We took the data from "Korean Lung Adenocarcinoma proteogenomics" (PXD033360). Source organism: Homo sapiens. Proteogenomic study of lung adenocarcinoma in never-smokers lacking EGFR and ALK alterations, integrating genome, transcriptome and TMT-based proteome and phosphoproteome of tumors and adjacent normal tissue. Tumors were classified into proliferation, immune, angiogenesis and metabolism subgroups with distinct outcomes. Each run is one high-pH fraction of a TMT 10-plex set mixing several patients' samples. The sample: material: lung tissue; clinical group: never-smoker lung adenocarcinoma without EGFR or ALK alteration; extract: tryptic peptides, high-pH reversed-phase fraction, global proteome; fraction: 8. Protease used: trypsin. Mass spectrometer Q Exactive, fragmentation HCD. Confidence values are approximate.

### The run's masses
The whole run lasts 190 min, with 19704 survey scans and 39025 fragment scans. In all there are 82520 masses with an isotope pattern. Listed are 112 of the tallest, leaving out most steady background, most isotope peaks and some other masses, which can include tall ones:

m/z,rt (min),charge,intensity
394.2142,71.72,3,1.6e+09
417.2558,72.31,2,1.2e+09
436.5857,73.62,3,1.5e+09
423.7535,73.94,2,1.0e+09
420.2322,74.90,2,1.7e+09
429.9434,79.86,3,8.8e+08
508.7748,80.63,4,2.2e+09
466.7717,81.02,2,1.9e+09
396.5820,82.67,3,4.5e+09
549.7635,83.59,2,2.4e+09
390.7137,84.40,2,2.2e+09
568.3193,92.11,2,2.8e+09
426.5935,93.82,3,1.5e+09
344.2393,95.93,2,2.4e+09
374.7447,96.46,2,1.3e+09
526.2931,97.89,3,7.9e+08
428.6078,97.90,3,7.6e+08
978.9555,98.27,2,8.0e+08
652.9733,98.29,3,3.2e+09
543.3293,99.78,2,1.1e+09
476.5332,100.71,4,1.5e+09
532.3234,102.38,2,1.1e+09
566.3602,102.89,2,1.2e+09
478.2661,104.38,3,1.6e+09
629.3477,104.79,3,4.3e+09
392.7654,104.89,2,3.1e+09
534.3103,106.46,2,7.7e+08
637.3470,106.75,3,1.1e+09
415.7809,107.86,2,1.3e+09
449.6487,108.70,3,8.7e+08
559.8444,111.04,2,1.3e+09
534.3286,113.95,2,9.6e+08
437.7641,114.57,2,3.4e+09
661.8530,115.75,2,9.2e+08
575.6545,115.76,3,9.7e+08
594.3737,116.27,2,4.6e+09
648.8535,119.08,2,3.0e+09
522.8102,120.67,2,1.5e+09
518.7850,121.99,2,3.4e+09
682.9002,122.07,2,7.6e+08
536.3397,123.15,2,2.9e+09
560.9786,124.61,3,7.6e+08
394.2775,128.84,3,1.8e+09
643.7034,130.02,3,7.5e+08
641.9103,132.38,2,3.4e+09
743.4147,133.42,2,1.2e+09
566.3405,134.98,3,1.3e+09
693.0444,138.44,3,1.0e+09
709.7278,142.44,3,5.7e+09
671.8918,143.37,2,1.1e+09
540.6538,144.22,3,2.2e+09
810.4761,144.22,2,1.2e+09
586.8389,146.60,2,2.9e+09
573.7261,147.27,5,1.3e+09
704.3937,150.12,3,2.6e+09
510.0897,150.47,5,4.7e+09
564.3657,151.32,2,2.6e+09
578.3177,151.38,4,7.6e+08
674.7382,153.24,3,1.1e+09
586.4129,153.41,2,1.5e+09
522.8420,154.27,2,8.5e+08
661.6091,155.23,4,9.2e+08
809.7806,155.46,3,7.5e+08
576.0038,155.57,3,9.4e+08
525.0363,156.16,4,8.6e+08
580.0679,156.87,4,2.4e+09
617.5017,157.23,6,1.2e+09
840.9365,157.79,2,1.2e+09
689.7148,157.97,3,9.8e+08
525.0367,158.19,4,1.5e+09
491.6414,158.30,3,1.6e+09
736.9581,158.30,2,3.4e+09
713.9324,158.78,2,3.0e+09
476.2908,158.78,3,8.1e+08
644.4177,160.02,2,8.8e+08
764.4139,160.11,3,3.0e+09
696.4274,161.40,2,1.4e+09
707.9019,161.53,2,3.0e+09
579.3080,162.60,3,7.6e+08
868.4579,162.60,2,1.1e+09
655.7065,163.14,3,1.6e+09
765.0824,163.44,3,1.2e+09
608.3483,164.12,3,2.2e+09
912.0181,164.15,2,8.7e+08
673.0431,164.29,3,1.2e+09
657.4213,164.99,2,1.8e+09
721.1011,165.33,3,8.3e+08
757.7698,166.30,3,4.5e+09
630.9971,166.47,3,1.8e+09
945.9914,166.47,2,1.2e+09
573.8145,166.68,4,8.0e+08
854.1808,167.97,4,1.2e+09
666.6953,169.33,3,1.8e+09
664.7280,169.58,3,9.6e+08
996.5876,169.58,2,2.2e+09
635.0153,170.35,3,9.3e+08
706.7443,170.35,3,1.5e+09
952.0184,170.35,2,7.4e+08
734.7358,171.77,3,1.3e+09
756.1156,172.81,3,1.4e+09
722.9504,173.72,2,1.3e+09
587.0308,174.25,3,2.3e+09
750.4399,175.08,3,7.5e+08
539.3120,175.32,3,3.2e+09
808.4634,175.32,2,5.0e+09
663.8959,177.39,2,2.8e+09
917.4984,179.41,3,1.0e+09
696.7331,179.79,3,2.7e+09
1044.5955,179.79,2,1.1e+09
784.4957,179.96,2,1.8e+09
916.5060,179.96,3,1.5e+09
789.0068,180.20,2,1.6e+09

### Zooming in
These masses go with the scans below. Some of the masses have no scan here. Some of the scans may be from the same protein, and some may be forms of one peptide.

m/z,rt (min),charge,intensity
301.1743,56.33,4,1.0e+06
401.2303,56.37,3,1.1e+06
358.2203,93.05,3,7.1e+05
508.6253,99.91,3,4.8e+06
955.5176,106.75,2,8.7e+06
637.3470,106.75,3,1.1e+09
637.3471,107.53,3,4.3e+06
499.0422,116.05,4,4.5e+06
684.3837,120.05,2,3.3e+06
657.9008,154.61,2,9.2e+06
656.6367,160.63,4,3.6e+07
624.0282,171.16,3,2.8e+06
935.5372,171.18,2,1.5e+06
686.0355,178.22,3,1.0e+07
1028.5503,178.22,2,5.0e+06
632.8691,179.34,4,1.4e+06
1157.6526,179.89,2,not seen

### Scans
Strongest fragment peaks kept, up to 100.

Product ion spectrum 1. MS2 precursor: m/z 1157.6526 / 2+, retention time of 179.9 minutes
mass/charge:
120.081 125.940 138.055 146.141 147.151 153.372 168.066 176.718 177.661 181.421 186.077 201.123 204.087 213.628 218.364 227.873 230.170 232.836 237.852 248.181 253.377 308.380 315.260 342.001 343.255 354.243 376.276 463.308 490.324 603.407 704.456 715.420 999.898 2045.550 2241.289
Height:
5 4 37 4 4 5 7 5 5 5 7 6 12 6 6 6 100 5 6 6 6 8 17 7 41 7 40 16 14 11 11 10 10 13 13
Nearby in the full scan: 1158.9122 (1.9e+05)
Ions assigned: none made
Candidates, best first: none found

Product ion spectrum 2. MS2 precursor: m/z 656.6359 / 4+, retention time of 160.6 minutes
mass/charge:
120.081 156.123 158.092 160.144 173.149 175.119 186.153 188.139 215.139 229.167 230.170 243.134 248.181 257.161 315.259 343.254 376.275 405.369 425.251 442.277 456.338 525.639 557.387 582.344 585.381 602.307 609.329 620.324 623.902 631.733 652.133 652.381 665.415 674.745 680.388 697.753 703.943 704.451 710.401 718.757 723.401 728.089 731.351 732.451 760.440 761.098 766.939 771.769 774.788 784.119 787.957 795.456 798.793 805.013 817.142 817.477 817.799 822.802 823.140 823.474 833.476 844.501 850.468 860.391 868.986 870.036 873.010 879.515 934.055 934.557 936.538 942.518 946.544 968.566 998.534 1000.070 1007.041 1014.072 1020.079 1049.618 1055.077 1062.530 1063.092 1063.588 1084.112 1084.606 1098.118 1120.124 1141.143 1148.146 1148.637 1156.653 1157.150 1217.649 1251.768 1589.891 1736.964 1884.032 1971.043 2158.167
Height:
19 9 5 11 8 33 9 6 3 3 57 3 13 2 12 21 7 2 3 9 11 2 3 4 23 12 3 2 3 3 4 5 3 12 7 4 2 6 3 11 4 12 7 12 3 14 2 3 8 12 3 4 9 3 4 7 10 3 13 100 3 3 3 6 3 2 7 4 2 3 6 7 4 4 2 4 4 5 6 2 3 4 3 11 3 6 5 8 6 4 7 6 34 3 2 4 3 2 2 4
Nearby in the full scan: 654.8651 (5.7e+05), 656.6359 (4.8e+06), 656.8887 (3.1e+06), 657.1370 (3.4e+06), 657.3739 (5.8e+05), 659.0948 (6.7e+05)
Ions assigned:
175.119 y(1)
442.277 y(4)
602.307 y(5)
731.351 y(6)
860.391 y(7)
1217.649 y(8)
609.329 y(8)^2
787.957 y(9)^2
525.639 y(9)^3
844.501 y(10)^2
873.010 y(11)^2
582.344 y(11)^3
946.544 y(12)^2
1020.079 y(13)^2
680.388 y(13)^3
1084.606 y(14)^2
723.401 y(14)^3
1141.143 y(15)^2
761.098 y(15)^3
343.254 b(1)
456.338 b(2)
585.381 b(3)
732.451 b(4)
879.515 b(5)
936.538 b(6)
1049.618 b(7)
703.943 b(8)^2
631.733 b(10)^3
674.745 b(11)^3
728.089 b(12)^3
760.440 b(13)^3
784.119 b(14)^3
817.142 b(15)^3
158.092 y(1)-17
257.161 y(2)-17
425.251 y(4)-17
315.259 a(1)
557.387 a(3)
704.451 a(4)
652.133 precursor-18^4
652.381 precursor-17^4
215.139 int LE-28
243.134 int LE
120.081 F immonium
230.170 cleaved tag
817.477 b(15)^3 iso1
Candidates, best first: {"(+229.16)-ILEFFGLK(+229.16)K(+229.16)EEC(+57.02)PAVR": 0.99}
Source protein: Protein disulfide-isomerase (P4HB, P07237)

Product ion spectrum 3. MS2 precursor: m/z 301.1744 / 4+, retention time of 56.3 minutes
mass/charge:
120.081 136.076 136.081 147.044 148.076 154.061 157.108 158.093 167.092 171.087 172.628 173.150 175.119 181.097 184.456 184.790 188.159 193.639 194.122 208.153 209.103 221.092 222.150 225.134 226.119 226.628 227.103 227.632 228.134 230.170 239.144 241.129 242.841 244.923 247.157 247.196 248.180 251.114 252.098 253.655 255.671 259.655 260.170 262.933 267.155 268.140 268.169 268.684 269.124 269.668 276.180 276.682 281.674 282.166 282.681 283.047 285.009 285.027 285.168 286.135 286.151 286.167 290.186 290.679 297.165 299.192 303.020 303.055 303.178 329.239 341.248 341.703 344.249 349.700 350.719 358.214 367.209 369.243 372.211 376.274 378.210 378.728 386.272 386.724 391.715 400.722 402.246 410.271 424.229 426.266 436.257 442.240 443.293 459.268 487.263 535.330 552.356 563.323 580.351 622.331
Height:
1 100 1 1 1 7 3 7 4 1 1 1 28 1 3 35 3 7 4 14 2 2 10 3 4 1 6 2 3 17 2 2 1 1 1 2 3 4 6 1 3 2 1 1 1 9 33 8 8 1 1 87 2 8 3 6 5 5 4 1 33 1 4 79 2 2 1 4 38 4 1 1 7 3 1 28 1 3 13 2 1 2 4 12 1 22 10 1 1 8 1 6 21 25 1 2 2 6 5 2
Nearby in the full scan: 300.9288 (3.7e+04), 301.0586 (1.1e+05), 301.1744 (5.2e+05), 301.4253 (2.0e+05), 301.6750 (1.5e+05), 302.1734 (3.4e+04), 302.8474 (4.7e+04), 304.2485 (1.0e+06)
Ions assigned:
175.119 y(1)
303.178 y(2)
402.246 y(3)
459.268 y(4)
622.331 y(5)
386.272 b(1)
193.639 b(1)^2
443.293 b(2)
222.150 b(2)^2
580.351 b(3)
290.679 b(3)^2
194.122 b(3)^3
372.211 b(4)^2
400.722 b(5)^2
157.108 y(1)-18
158.093 y(1)-17
285.168 y(2)-18
286.151 y(2)-17
442.240 y(4)-17
426.266 b(2)-17
563.323 b(3)-17
281.674 b(3)-18^2
282.166 b(3)-17^2
391.715 b(5)-18^2
552.356 a(3)
221.092 int YG
228.134 int VQ
136.076 Y immonium
230.170 cleaved tag
Candidates, best first: {"(+229.16)-RGHYGVQR": 0.99}
Source protein: Insulin-like growth factor-binding protein 7 (IGFBP7, Q16270)

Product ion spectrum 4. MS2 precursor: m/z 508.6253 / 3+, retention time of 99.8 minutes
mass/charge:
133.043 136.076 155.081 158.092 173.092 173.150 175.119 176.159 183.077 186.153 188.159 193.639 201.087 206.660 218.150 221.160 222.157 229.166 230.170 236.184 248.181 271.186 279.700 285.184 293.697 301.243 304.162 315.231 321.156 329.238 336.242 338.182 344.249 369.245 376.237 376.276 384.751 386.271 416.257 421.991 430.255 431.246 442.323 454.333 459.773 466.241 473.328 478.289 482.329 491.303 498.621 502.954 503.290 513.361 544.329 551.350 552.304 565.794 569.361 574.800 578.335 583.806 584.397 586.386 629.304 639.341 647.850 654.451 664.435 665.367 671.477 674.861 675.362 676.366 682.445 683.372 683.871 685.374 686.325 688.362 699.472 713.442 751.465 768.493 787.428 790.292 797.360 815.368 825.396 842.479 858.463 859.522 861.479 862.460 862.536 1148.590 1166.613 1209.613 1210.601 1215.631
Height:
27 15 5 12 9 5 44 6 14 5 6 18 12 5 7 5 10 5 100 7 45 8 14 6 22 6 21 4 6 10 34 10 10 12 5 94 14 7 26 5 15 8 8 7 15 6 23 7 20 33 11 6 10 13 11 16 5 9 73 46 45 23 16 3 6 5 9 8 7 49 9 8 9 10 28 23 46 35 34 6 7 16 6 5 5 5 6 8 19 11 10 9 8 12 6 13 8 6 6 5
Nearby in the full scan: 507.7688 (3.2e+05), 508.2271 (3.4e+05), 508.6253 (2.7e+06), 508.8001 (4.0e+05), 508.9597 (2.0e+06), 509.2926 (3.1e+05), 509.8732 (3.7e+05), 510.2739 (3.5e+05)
Ions assigned:
376.276 y(1)
491.303 y(2)
578.335 y(3)
665.367 y(4)
825.396 y(5)
386.271 b(1)
193.639 b(1)^2
586.386 b(3)
293.697 b(3)^2
699.472 b(4)
430.255 b(5)^2
1148.590 b(8)
574.800 b(8)^2
482.329 b(2)-17
569.361 b(3)-17
285.184 b(3)-17^2
682.445 b(4)-17
842.479 b(5)-17
565.794 b(8)-18^2
671.477 a(4)
502.954 precursor-17^3
133.043 C(cam) immonium
230.170 cleaved tag
503.290 precursor-17^3 iso1
Candidates, best first: {"(+229.16)-RISIC(+57.02)SSDK(+229.16)": 0.99}
Source protein: Histone deacetylase 1 (HDAC1, Q13547)

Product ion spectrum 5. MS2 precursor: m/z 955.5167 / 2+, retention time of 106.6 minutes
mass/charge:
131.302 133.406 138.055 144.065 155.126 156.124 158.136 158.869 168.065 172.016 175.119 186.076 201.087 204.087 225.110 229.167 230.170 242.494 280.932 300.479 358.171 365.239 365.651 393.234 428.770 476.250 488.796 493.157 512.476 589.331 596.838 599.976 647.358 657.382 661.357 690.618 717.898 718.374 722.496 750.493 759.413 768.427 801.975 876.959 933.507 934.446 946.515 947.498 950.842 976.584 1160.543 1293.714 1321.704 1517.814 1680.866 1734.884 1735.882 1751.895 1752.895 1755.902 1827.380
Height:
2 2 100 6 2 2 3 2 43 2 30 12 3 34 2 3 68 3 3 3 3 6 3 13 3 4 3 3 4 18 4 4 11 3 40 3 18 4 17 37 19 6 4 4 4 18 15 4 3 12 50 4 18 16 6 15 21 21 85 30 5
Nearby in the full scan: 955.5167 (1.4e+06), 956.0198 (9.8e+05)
Ions assigned:
175.119 y(1)
476.250 y(4)
589.331 y(5)
718.374 y(6)
934.446 y(8)
1160.543 y(10)
1517.814 y(11)
393.234 b(1)
750.493 b(2)
976.584 b(4)
596.838 b(6)^2
1321.704 b(7)
661.357 b(7)^2
717.898 b(8)^2
768.427 b(9)^2
358.171 y(3)-17
365.239 a(1)
722.496 a(2)
1293.714 a(7)
946.515 precursor-18^2
201.087 int AE
230.170 cleaved tag
Candidates, best first: {"(+229.16)-YK(+229.16)PESEELTAER": 0.99}
Source protein: Protein disulfide-isomerase (P4HB, P07237)

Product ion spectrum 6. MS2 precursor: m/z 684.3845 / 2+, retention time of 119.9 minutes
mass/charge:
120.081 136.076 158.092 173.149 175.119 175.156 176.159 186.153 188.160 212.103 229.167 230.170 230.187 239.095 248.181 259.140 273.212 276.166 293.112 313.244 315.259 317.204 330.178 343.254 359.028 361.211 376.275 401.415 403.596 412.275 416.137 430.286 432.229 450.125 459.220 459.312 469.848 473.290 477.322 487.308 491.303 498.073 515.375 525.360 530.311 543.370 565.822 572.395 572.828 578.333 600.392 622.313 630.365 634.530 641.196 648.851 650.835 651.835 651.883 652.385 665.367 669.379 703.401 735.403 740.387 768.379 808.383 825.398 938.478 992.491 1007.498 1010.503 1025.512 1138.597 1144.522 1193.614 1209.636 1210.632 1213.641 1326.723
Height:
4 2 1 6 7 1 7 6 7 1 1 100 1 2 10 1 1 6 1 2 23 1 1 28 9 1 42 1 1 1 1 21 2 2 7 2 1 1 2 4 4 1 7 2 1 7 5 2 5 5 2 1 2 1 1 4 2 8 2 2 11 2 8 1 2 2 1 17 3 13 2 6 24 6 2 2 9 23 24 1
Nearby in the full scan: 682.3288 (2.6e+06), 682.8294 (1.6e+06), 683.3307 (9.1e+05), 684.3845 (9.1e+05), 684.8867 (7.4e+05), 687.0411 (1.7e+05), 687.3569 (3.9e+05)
Compared with scan 4, the neutral mass is about 156.10 Da lighter. The peaks in common include scan 4's y(1), y(2), y(3), y(4) and y(5). Shifted by that mass: scan 4's b(3) to 430.286 (b(2) here), b(4) to 543.370 (b(3) here), b(8) to 992.491 (b(7) here).
Ions assigned:
376.275 y(1)
491.303 y(2)
578.333 y(3)
665.367 y(4)
825.398 y(5)
938.478 y(6)
1025.512 y(7)
343.254 b(1)
430.286 b(2)
543.370 b(3)
703.401 b(4)
992.491 b(7)
473.290 y(2)-18
1007.498 y(7)-18
412.275 b(2)-18
525.360 b(3)-18
315.259 a(1)
515.375 a(3)
450.125 int C(+57.02)SSD
230.170 cleaved tag
Candidates, best first: {"(+229.16)-ISIC(+57.02)SSDK(+229.16)": 0.99}
Source protein: Histone deacetylase 1 (HDAC1, Q13547)

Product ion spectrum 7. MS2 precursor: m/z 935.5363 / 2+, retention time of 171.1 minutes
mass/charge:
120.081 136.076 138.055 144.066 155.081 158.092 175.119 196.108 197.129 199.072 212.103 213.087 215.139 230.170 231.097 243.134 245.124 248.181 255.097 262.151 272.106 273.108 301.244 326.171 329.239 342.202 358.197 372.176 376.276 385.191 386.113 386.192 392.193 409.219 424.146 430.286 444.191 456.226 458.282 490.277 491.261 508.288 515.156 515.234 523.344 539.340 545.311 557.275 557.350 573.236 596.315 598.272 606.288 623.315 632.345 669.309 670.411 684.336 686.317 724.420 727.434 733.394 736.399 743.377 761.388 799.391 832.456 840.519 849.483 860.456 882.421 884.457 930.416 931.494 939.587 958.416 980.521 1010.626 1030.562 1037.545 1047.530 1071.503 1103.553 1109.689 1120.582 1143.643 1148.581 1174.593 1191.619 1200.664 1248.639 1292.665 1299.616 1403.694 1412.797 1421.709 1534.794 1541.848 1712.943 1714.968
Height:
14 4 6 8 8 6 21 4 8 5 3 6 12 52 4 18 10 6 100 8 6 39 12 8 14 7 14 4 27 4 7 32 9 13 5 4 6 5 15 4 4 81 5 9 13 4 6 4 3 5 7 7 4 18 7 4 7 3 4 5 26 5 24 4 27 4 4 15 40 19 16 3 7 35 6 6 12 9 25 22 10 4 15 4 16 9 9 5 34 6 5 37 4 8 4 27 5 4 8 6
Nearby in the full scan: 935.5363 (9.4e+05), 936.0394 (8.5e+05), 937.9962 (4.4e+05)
Ions assigned:
376.276 y(1)
523.344 y(2)
670.411 y(3)
727.434 y(4)
840.519 y(5)
939.587 y(6)
1010.626 y(7)
1109.689 y(8)
1412.797 y(11)
1541.848 y(12)
329.239 b(1)
458.282 b(2)
545.311 b(3)
632.345 b(4)
761.388 b(5)
860.456 b(6)
931.494 b(7)
1030.562 b(8)
1143.643 b(9)
1200.664 b(10)
743.377 b(5)-18
301.244 a(1)
430.286 a(2)
733.394 a(5)
832.456 a(6)
120.081 F immonium
230.170 cleaved tag
Candidates, best first: {"(+229.16)-VESSEVAVIGFFK(+229.16)": 0.99}
Source protein: Protein disulfide-isomerase (P4HB, P07237)

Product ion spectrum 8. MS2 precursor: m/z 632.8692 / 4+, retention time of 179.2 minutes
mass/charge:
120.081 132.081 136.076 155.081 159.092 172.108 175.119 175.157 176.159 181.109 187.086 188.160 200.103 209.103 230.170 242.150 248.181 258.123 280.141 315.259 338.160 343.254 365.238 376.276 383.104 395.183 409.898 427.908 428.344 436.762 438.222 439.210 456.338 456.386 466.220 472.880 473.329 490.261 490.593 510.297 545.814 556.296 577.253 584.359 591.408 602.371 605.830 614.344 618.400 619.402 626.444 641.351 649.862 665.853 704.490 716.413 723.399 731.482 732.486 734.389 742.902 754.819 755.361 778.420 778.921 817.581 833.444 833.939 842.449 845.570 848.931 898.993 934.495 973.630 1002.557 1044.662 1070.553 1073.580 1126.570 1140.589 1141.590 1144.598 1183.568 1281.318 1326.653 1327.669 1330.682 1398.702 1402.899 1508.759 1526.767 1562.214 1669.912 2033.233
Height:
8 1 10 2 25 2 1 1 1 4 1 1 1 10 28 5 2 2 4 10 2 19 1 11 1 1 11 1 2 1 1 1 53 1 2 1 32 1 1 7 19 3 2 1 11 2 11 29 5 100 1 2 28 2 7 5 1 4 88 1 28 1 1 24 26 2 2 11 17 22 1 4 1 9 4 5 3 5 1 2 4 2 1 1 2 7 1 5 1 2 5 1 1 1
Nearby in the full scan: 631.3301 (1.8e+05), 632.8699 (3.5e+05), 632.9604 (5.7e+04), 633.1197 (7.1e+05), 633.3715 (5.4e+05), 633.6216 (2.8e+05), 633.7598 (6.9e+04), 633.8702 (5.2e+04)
Ions assigned:
376.276 y(1)
473.329 y(2)
602.371 y(3)
716.413 y(4)
436.762 y(5)^2
510.297 y(6)^2
545.814 y(7)^2
614.344 y(8)^2
409.898 y(8)^3
649.862 y(9)^2
742.902 y(10)^2
778.420 y(11)^2
842.449 y(12)^2
898.993 y(13)^2
343.254 b(1)
456.338 b(2)
619.402 b(3)
732.486 b(4)
845.570 b(5)
973.630 b(6)
1044.662 b(7)
584.359 y(3)-18
1002.557 y(6)-17
605.830 y(8)-17^2
641.351 y(9)-17^2
734.389 y(10)-17^2
833.444 y(12)-18^2
833.939 y(12)-17^2
315.259 a(1)
428.344 a(2)
591.408 a(3)
704.490 a(4)
172.108 int QA-28
181.109 int AH-28
200.103 int QA
209.103 int AH
242.150 int IQ
258.123 int AW
280.141 int AHA
395.183 int WAH
466.220 int AWAH
120.081 F immonium
136.076 Y immonium
159.092 W immonium
230.170 cleaved tag
778.921 y(11)^2 iso1
Candidates, best first: {"(+229.16)-ILYLIQAWAHAFRNEPK(+229.16)": 0.99}
Source protein: Hepatocyte growth factor-regulated tyrosine kinase substrate (HGS, O14964)

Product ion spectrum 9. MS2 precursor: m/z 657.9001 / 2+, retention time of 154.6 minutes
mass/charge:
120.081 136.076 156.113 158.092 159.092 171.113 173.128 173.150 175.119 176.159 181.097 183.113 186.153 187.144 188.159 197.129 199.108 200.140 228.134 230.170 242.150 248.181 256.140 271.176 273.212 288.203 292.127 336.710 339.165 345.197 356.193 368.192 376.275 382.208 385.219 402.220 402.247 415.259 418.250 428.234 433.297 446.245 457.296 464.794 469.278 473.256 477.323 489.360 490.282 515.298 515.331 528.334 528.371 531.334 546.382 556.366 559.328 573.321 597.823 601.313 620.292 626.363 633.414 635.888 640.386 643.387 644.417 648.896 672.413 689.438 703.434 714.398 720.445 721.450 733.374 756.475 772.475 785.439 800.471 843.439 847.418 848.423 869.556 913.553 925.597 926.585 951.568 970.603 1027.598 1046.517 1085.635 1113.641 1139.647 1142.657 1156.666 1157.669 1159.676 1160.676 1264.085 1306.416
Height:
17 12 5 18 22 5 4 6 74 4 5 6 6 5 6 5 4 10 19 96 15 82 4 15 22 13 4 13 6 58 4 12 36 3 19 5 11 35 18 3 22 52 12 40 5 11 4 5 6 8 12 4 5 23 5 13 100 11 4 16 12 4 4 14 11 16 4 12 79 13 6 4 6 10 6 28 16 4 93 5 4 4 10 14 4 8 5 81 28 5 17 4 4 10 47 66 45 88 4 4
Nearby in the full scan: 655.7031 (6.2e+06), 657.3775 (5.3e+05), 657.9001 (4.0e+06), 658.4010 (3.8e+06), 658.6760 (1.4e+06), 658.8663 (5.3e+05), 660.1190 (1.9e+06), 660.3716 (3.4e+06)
Ions assigned:
175.119 y(1)
288.203 y(2)
402.247 y(3)
515.331 y(4)
643.387 y(5)
756.475 y(6)
869.556 y(7)
970.603 y(8)
345.197 b(1)
446.245 b(2)
559.328 b(3)
672.413 b(4)
800.471 b(5)
913.553 b(6)
1027.598 b(7)
158.092 y(1)-17
271.176 y(2)-17
385.219 y(3)-17
626.363 y(5)-17
428.234 b(2)-18
418.250 a(2)
531.334 a(3)
644.417 a(4)
772.475 a(5)
648.896 precursor-18^2
200.140 int LN-28
228.134 int LN
242.150 int LQ
356.193 int QLN
469.278 int LQLN
230.170 cleaved tag
Candidates, best first: {"(+229.16)-DTILQLNLR": 0.99}
Source protein: Guanine nucleotide-binding protein subunit alpha-14 (GNA14, O95837)

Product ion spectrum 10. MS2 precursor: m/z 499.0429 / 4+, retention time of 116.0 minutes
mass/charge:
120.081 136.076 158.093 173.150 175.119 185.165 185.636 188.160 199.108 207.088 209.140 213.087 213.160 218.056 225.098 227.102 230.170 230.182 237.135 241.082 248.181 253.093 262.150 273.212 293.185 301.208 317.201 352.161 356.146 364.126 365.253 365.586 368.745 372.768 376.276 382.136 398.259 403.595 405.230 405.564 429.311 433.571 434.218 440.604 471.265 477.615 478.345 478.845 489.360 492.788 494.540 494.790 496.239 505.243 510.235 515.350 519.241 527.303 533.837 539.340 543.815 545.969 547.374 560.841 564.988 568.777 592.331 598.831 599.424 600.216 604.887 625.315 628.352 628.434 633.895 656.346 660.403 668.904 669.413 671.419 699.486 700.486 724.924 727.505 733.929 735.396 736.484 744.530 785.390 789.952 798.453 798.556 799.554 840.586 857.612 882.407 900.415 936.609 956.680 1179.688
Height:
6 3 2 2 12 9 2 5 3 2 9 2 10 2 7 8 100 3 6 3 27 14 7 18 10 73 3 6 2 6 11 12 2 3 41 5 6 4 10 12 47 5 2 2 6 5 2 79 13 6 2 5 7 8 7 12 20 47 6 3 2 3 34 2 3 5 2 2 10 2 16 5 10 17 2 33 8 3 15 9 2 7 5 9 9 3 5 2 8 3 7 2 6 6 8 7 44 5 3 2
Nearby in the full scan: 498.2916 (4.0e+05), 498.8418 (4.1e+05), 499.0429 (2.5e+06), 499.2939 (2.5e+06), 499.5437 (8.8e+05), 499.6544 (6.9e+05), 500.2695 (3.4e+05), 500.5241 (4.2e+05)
Ions assigned:
376.276 y(1)
744.530 y(4)
372.768 y(4)^2
857.612 y(5)
429.311 y(5)^2
956.680 y(6)
478.845 y(6)^2
547.374 y(7)^2
365.253 y(7)^3
604.887 y(8)^2
403.595 y(8)^3
669.413 y(9)^2
733.929 y(10)^2
798.453 y(11)^2
564.988 y(12)^3
301.208 b(1)
398.259 b(2)
527.303 b(3)
656.346 b(4)
785.390 b(5)
900.415 b(6)
519.241 b(7)^2
568.777 b(8)^2
625.315 b(9)^2
515.350 y(2)-17
628.434 y(3)-17
727.505 y(4)-17
840.586 y(5)-17
660.403 y(9)-18^2
724.924 y(10)-18^2
882.407 b(6)-18
510.235 b(7)-18^2
273.212 a(1)
628.352 a(4)
494.540 precursor-18^4
494.790 precursor-17^4
185.165 int VL-28
199.108 int PE-28
209.140 int HV-28
213.160 int VL
225.098 int DH-28
227.102 int PE
237.135 int HV
253.093 int DH
352.161 int DHV
356.146 int PEE
364.126 int EDH-18
382.136 int EDH
600.216 int PEEED
230.170 cleaved tag
365.586 y(7)^3 iso1
Candidates, best first: {"(+229.16)-APEEEDHVLVLRK(+229.16)": 0.99}
Source protein: Protein disulfide-isomerase (P4HB, P07237)

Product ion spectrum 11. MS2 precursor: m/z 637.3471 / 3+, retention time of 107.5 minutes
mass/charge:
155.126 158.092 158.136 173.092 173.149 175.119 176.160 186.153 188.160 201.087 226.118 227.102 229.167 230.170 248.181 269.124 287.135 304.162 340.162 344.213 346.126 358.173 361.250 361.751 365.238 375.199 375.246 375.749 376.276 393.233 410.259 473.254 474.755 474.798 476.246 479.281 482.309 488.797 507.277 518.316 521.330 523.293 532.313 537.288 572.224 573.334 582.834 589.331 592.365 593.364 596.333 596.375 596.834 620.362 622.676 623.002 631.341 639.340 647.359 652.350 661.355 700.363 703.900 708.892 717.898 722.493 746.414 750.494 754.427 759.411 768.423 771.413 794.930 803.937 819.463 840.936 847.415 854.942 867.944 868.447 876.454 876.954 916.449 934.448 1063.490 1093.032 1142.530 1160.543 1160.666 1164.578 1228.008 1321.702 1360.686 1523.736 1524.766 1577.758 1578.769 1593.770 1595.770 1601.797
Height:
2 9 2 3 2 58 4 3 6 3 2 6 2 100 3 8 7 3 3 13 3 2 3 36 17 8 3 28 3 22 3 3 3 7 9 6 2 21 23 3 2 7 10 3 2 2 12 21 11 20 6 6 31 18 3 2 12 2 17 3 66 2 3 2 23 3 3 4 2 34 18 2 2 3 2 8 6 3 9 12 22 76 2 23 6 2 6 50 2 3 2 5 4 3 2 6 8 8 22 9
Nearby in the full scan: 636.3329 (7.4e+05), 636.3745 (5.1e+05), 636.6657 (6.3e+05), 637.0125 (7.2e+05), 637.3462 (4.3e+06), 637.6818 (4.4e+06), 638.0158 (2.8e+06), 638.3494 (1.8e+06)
Same neutral mass as scan 5, in a different charge state. Recurring here: that scan's b(7)^2, b(8)^2, b(9)^2, y(1), y(4), y(5), y(8) and y(10).
Ions assigned:
175.119 y(1)
304.162 y(2)
375.199 y(3)
476.246 y(4)
589.331 y(5)
847.415 y(7)
934.448 y(8)
1063.490 y(9)
1160.543 y(10)
759.411 y(11)^2
393.233 b(1)
750.494 b(2)
375.749 b(2)^2
488.797 b(4)^2
532.313 b(5)^2
596.834 b(6)^2
1321.702 b(7)
661.355 b(7)^2
717.898 b(8)^2
768.423 b(9)^2
803.937 b(10)^2
158.092 y(1)-17
287.135 y(2)-17
358.173 y(3)-17
700.363 y(6)-18
1142.530 y(10)-18
652.350 b(7)-18^2
708.892 b(8)-18^2
794.930 b(10)-18^2
365.238 a(1)
722.493 a(2)
631.341 precursor-18^3
173.092 int TA
201.087 int AE
227.102 int PE
346.126 int ESE
572.224 int PESEE
230.170 cleaved tag
Candidates, best first: {"(+229.16)-YK(+229.16)PESEELTAER": 0.99}
Source protein: Protein disulfide-isomerase (P4HB, P07237)

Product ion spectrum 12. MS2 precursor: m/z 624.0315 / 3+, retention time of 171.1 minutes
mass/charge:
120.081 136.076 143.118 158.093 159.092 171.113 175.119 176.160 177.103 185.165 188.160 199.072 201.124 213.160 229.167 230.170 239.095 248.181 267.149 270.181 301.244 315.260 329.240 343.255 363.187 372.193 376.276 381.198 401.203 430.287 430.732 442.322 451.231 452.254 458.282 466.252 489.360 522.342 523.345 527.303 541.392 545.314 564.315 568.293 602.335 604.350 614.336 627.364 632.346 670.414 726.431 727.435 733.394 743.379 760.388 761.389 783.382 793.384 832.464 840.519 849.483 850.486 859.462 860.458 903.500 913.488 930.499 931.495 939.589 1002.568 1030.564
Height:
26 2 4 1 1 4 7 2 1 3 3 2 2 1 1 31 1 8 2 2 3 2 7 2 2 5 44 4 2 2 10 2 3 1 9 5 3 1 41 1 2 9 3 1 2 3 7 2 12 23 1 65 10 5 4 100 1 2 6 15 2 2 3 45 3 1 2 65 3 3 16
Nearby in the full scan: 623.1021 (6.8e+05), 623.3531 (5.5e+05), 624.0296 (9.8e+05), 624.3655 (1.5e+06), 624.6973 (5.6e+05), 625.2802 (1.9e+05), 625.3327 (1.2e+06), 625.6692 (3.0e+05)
Same neutral mass as scan 7, in a different charge state and at about the same time. Recurring here: that scan's b(7), b(8), y(1), y(2), y(3), y(4), y(5) and y(6).
Ions assigned:
376.276 y(1)
523.345 y(2)
670.414 y(3)
727.435 y(4)
840.519 y(5)
939.589 y(6)
329.240 b(1)
458.282 b(2)
545.314 b(3)
632.346 b(4)
761.389 b(5)
860.458 b(6)
931.495 b(7)
1030.564 b(8)
527.303 b(3)-18
614.336 b(4)-18
743.379 b(5)-18
913.488 b(7)-18
301.244 a(1)
430.287 a(2)
604.350 a(4)
733.394 a(5)
832.464 a(6)
903.500 a(7)
1002.568 a(8)
143.118 int VA-28
171.113 int VA
185.165 int VI-28
213.160 int VI
270.181 int VAV
120.081 F immonium
230.170 cleaved tag
Candidates, best first: {"(+229.16)-VESSEVAVIGFFK(+229.16)": 0.99}
Source protein: Protein disulfide-isomerase (P4HB, P07237)

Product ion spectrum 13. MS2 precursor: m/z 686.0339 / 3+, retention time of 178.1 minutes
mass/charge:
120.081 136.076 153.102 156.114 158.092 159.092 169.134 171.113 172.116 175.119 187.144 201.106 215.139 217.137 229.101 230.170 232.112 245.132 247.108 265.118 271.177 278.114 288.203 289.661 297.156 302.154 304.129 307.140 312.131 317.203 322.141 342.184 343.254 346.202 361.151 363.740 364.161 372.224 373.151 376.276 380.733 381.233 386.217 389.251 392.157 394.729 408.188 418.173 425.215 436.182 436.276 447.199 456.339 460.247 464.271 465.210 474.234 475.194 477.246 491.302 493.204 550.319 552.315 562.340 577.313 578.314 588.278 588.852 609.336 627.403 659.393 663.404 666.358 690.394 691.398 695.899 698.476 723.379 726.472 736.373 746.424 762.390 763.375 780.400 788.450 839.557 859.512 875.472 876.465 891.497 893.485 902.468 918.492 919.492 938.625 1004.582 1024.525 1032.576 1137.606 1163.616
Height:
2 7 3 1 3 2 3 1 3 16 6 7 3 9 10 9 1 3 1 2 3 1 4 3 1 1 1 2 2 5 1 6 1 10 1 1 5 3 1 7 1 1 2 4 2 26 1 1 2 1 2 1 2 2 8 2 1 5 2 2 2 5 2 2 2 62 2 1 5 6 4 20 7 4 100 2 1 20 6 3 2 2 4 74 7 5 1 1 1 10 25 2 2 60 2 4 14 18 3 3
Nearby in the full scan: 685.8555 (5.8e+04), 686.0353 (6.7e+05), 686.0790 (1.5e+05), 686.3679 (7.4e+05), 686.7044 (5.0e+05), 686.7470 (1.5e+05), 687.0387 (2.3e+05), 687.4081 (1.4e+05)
Ions assigned:
175.119 y(1)
288.203 y(2)
389.251 y(3)
552.315 y(4)
609.336 y(5)
666.358 y(6)
723.379 y(7)
780.400 y(8)
893.485 y(9)
1024.525 y(10)
1137.606 y(11)
317.203 b(1)
464.271 b(2)
578.314 b(3)
691.398 b(4)
788.450 b(5)
919.492 b(6)
1032.576 b(7)
1163.616 b(8)
158.092 y(1)-17
271.177 y(2)-17
372.224 y(3)-17
762.390 y(8)-18
763.375 y(8)-17
875.472 y(9)-18
876.465 y(9)-17
902.468 b(6)-17
436.276 a(2)
550.319 a(3)
663.404 a(4)
891.497 a(6)
1004.582 a(7)
171.113 int LG
187.144 int TI-28
201.106 int PM-28
215.139 int TI
217.137 int ML-28
229.101 int PM
245.132 int ML
247.108 int YT-18
265.118 int YT
278.114 int GGY
302.154 int MLG
304.129 int GYT-18
322.141 int GYT
342.184 int LPM
120.081 F immonium
136.076 Y immonium
230.170 cleaved tag
Candidates, best first: {"(+229.16)-SFNLPMLMLGGGGYTIR": 0.99}
Source protein: Histone deacetylase 1 (HDAC1, Q13547)

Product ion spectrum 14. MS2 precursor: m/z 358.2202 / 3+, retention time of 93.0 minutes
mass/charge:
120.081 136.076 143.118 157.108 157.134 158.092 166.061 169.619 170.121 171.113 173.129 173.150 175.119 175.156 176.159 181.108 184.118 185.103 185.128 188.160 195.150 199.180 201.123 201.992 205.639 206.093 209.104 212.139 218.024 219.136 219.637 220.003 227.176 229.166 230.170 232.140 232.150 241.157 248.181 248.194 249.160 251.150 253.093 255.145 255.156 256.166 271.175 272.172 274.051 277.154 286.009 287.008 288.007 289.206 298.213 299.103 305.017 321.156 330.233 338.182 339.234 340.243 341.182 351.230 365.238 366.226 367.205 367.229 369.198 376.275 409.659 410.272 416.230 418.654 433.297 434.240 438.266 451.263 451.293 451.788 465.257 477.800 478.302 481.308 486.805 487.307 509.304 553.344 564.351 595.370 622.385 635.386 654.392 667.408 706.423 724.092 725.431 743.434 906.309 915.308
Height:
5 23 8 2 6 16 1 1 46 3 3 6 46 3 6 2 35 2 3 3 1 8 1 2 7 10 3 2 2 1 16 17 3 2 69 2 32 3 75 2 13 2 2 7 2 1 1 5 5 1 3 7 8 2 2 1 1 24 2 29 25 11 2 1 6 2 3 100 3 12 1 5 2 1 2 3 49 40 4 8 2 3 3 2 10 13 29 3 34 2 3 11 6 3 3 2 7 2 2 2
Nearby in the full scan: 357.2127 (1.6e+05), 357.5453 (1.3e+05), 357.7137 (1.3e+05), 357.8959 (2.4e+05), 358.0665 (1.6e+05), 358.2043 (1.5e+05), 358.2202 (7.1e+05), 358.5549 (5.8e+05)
Ions assigned:
175.119 y(1)
338.182 y(2)
451.263 y(3)
564.351 y(4)
635.386 y(5)
706.423 y(6)
367.229 b(1)
184.118 b(1)^2
438.266 b(2)
219.637 b(2)^2
509.304 b(3)
255.156 b(3)^2
622.385 b(4)
157.108 y(1)-18
158.092 y(1)-17
321.156 y(2)-17
434.240 y(3)-17
339.234 a(1)
410.272 a(2)
481.308 a(3)
157.134 int AL-28
185.128 int AL
199.180 int LL-28
227.176 int LL
249.160 int LY-28
256.166 int AAL
277.154 int LY
298.213 int ALL
136.076 Y immonium
230.170 cleaved tag
Candidates, best first: {"(+229.16)-HAALLYR": 0.99}
Source protein: Peroxisomal acyl-coenzyme A oxidase 3 (ACOX3, O15254)

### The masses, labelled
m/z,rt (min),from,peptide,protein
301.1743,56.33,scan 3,(+229.16)-RGHYGVQR,IGFBP7
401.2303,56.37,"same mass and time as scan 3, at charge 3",(+229.16)-RGHYGVQR,IGFBP7
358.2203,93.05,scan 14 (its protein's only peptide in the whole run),(+229.16)-HAALLYR,ACOX3 (rests on one peptide)
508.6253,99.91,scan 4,(+229.16)-RISIC(+57.02)SSDK(+229.16),HDAC1
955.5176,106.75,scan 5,(+229.16)-YK(+229.16)PESEELTAER,P4HB
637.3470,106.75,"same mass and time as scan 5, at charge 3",(+229.16)-YK(+229.16)PESEELTAER,P4HB
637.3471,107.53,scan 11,(+229.16)-YK(+229.16)PESEELTAER,P4HB
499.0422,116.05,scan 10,(+229.16)-APEEEDHVLVLRK(+229.16),P4HB
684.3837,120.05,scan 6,(+229.16)-ISIC(+57.02)SSDK(+229.16),HDAC1
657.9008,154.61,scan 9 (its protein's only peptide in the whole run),(+229.16)-DTILQLNLR,GNA14 (rests on one peptide)
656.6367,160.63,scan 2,(+229.16)-ILEFFGLK(+229.16)K(+229.16)EEC(+57.02)PAVR,P4HB
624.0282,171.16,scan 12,(+229.16)-VESSEVAVIGFFK(+229.16),P4HB
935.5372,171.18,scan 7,(+229.16)-VESSEVAVIGFFK(+229.16),P4HB
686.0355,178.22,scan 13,(+229.16)-SFNLPMLMLGGGGYTIR,HDAC1
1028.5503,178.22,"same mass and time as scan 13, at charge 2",(+229.16)-SFNLPMLMLGGGGYTIR,HDAC1
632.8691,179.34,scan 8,(+229.16)-ILYLIQAWAHAFRNEPK(+229.16),HGS
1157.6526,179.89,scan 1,not assigned,-

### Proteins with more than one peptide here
- Scans 2, 5, 7, 10, 11 and 12: 4 peptides of Protein disulfide-isomerase (P4HB, P07237). These scans cover residues 19-31, 150-162, 301-316 and 327-338 of its 508 residues.
- Scans 4, 6 and 13: 3 peptides of Histone deacetylase 1 (HDAC1, Q13547). These scans cover residues 290-306 and 404-412 of its 482 residues.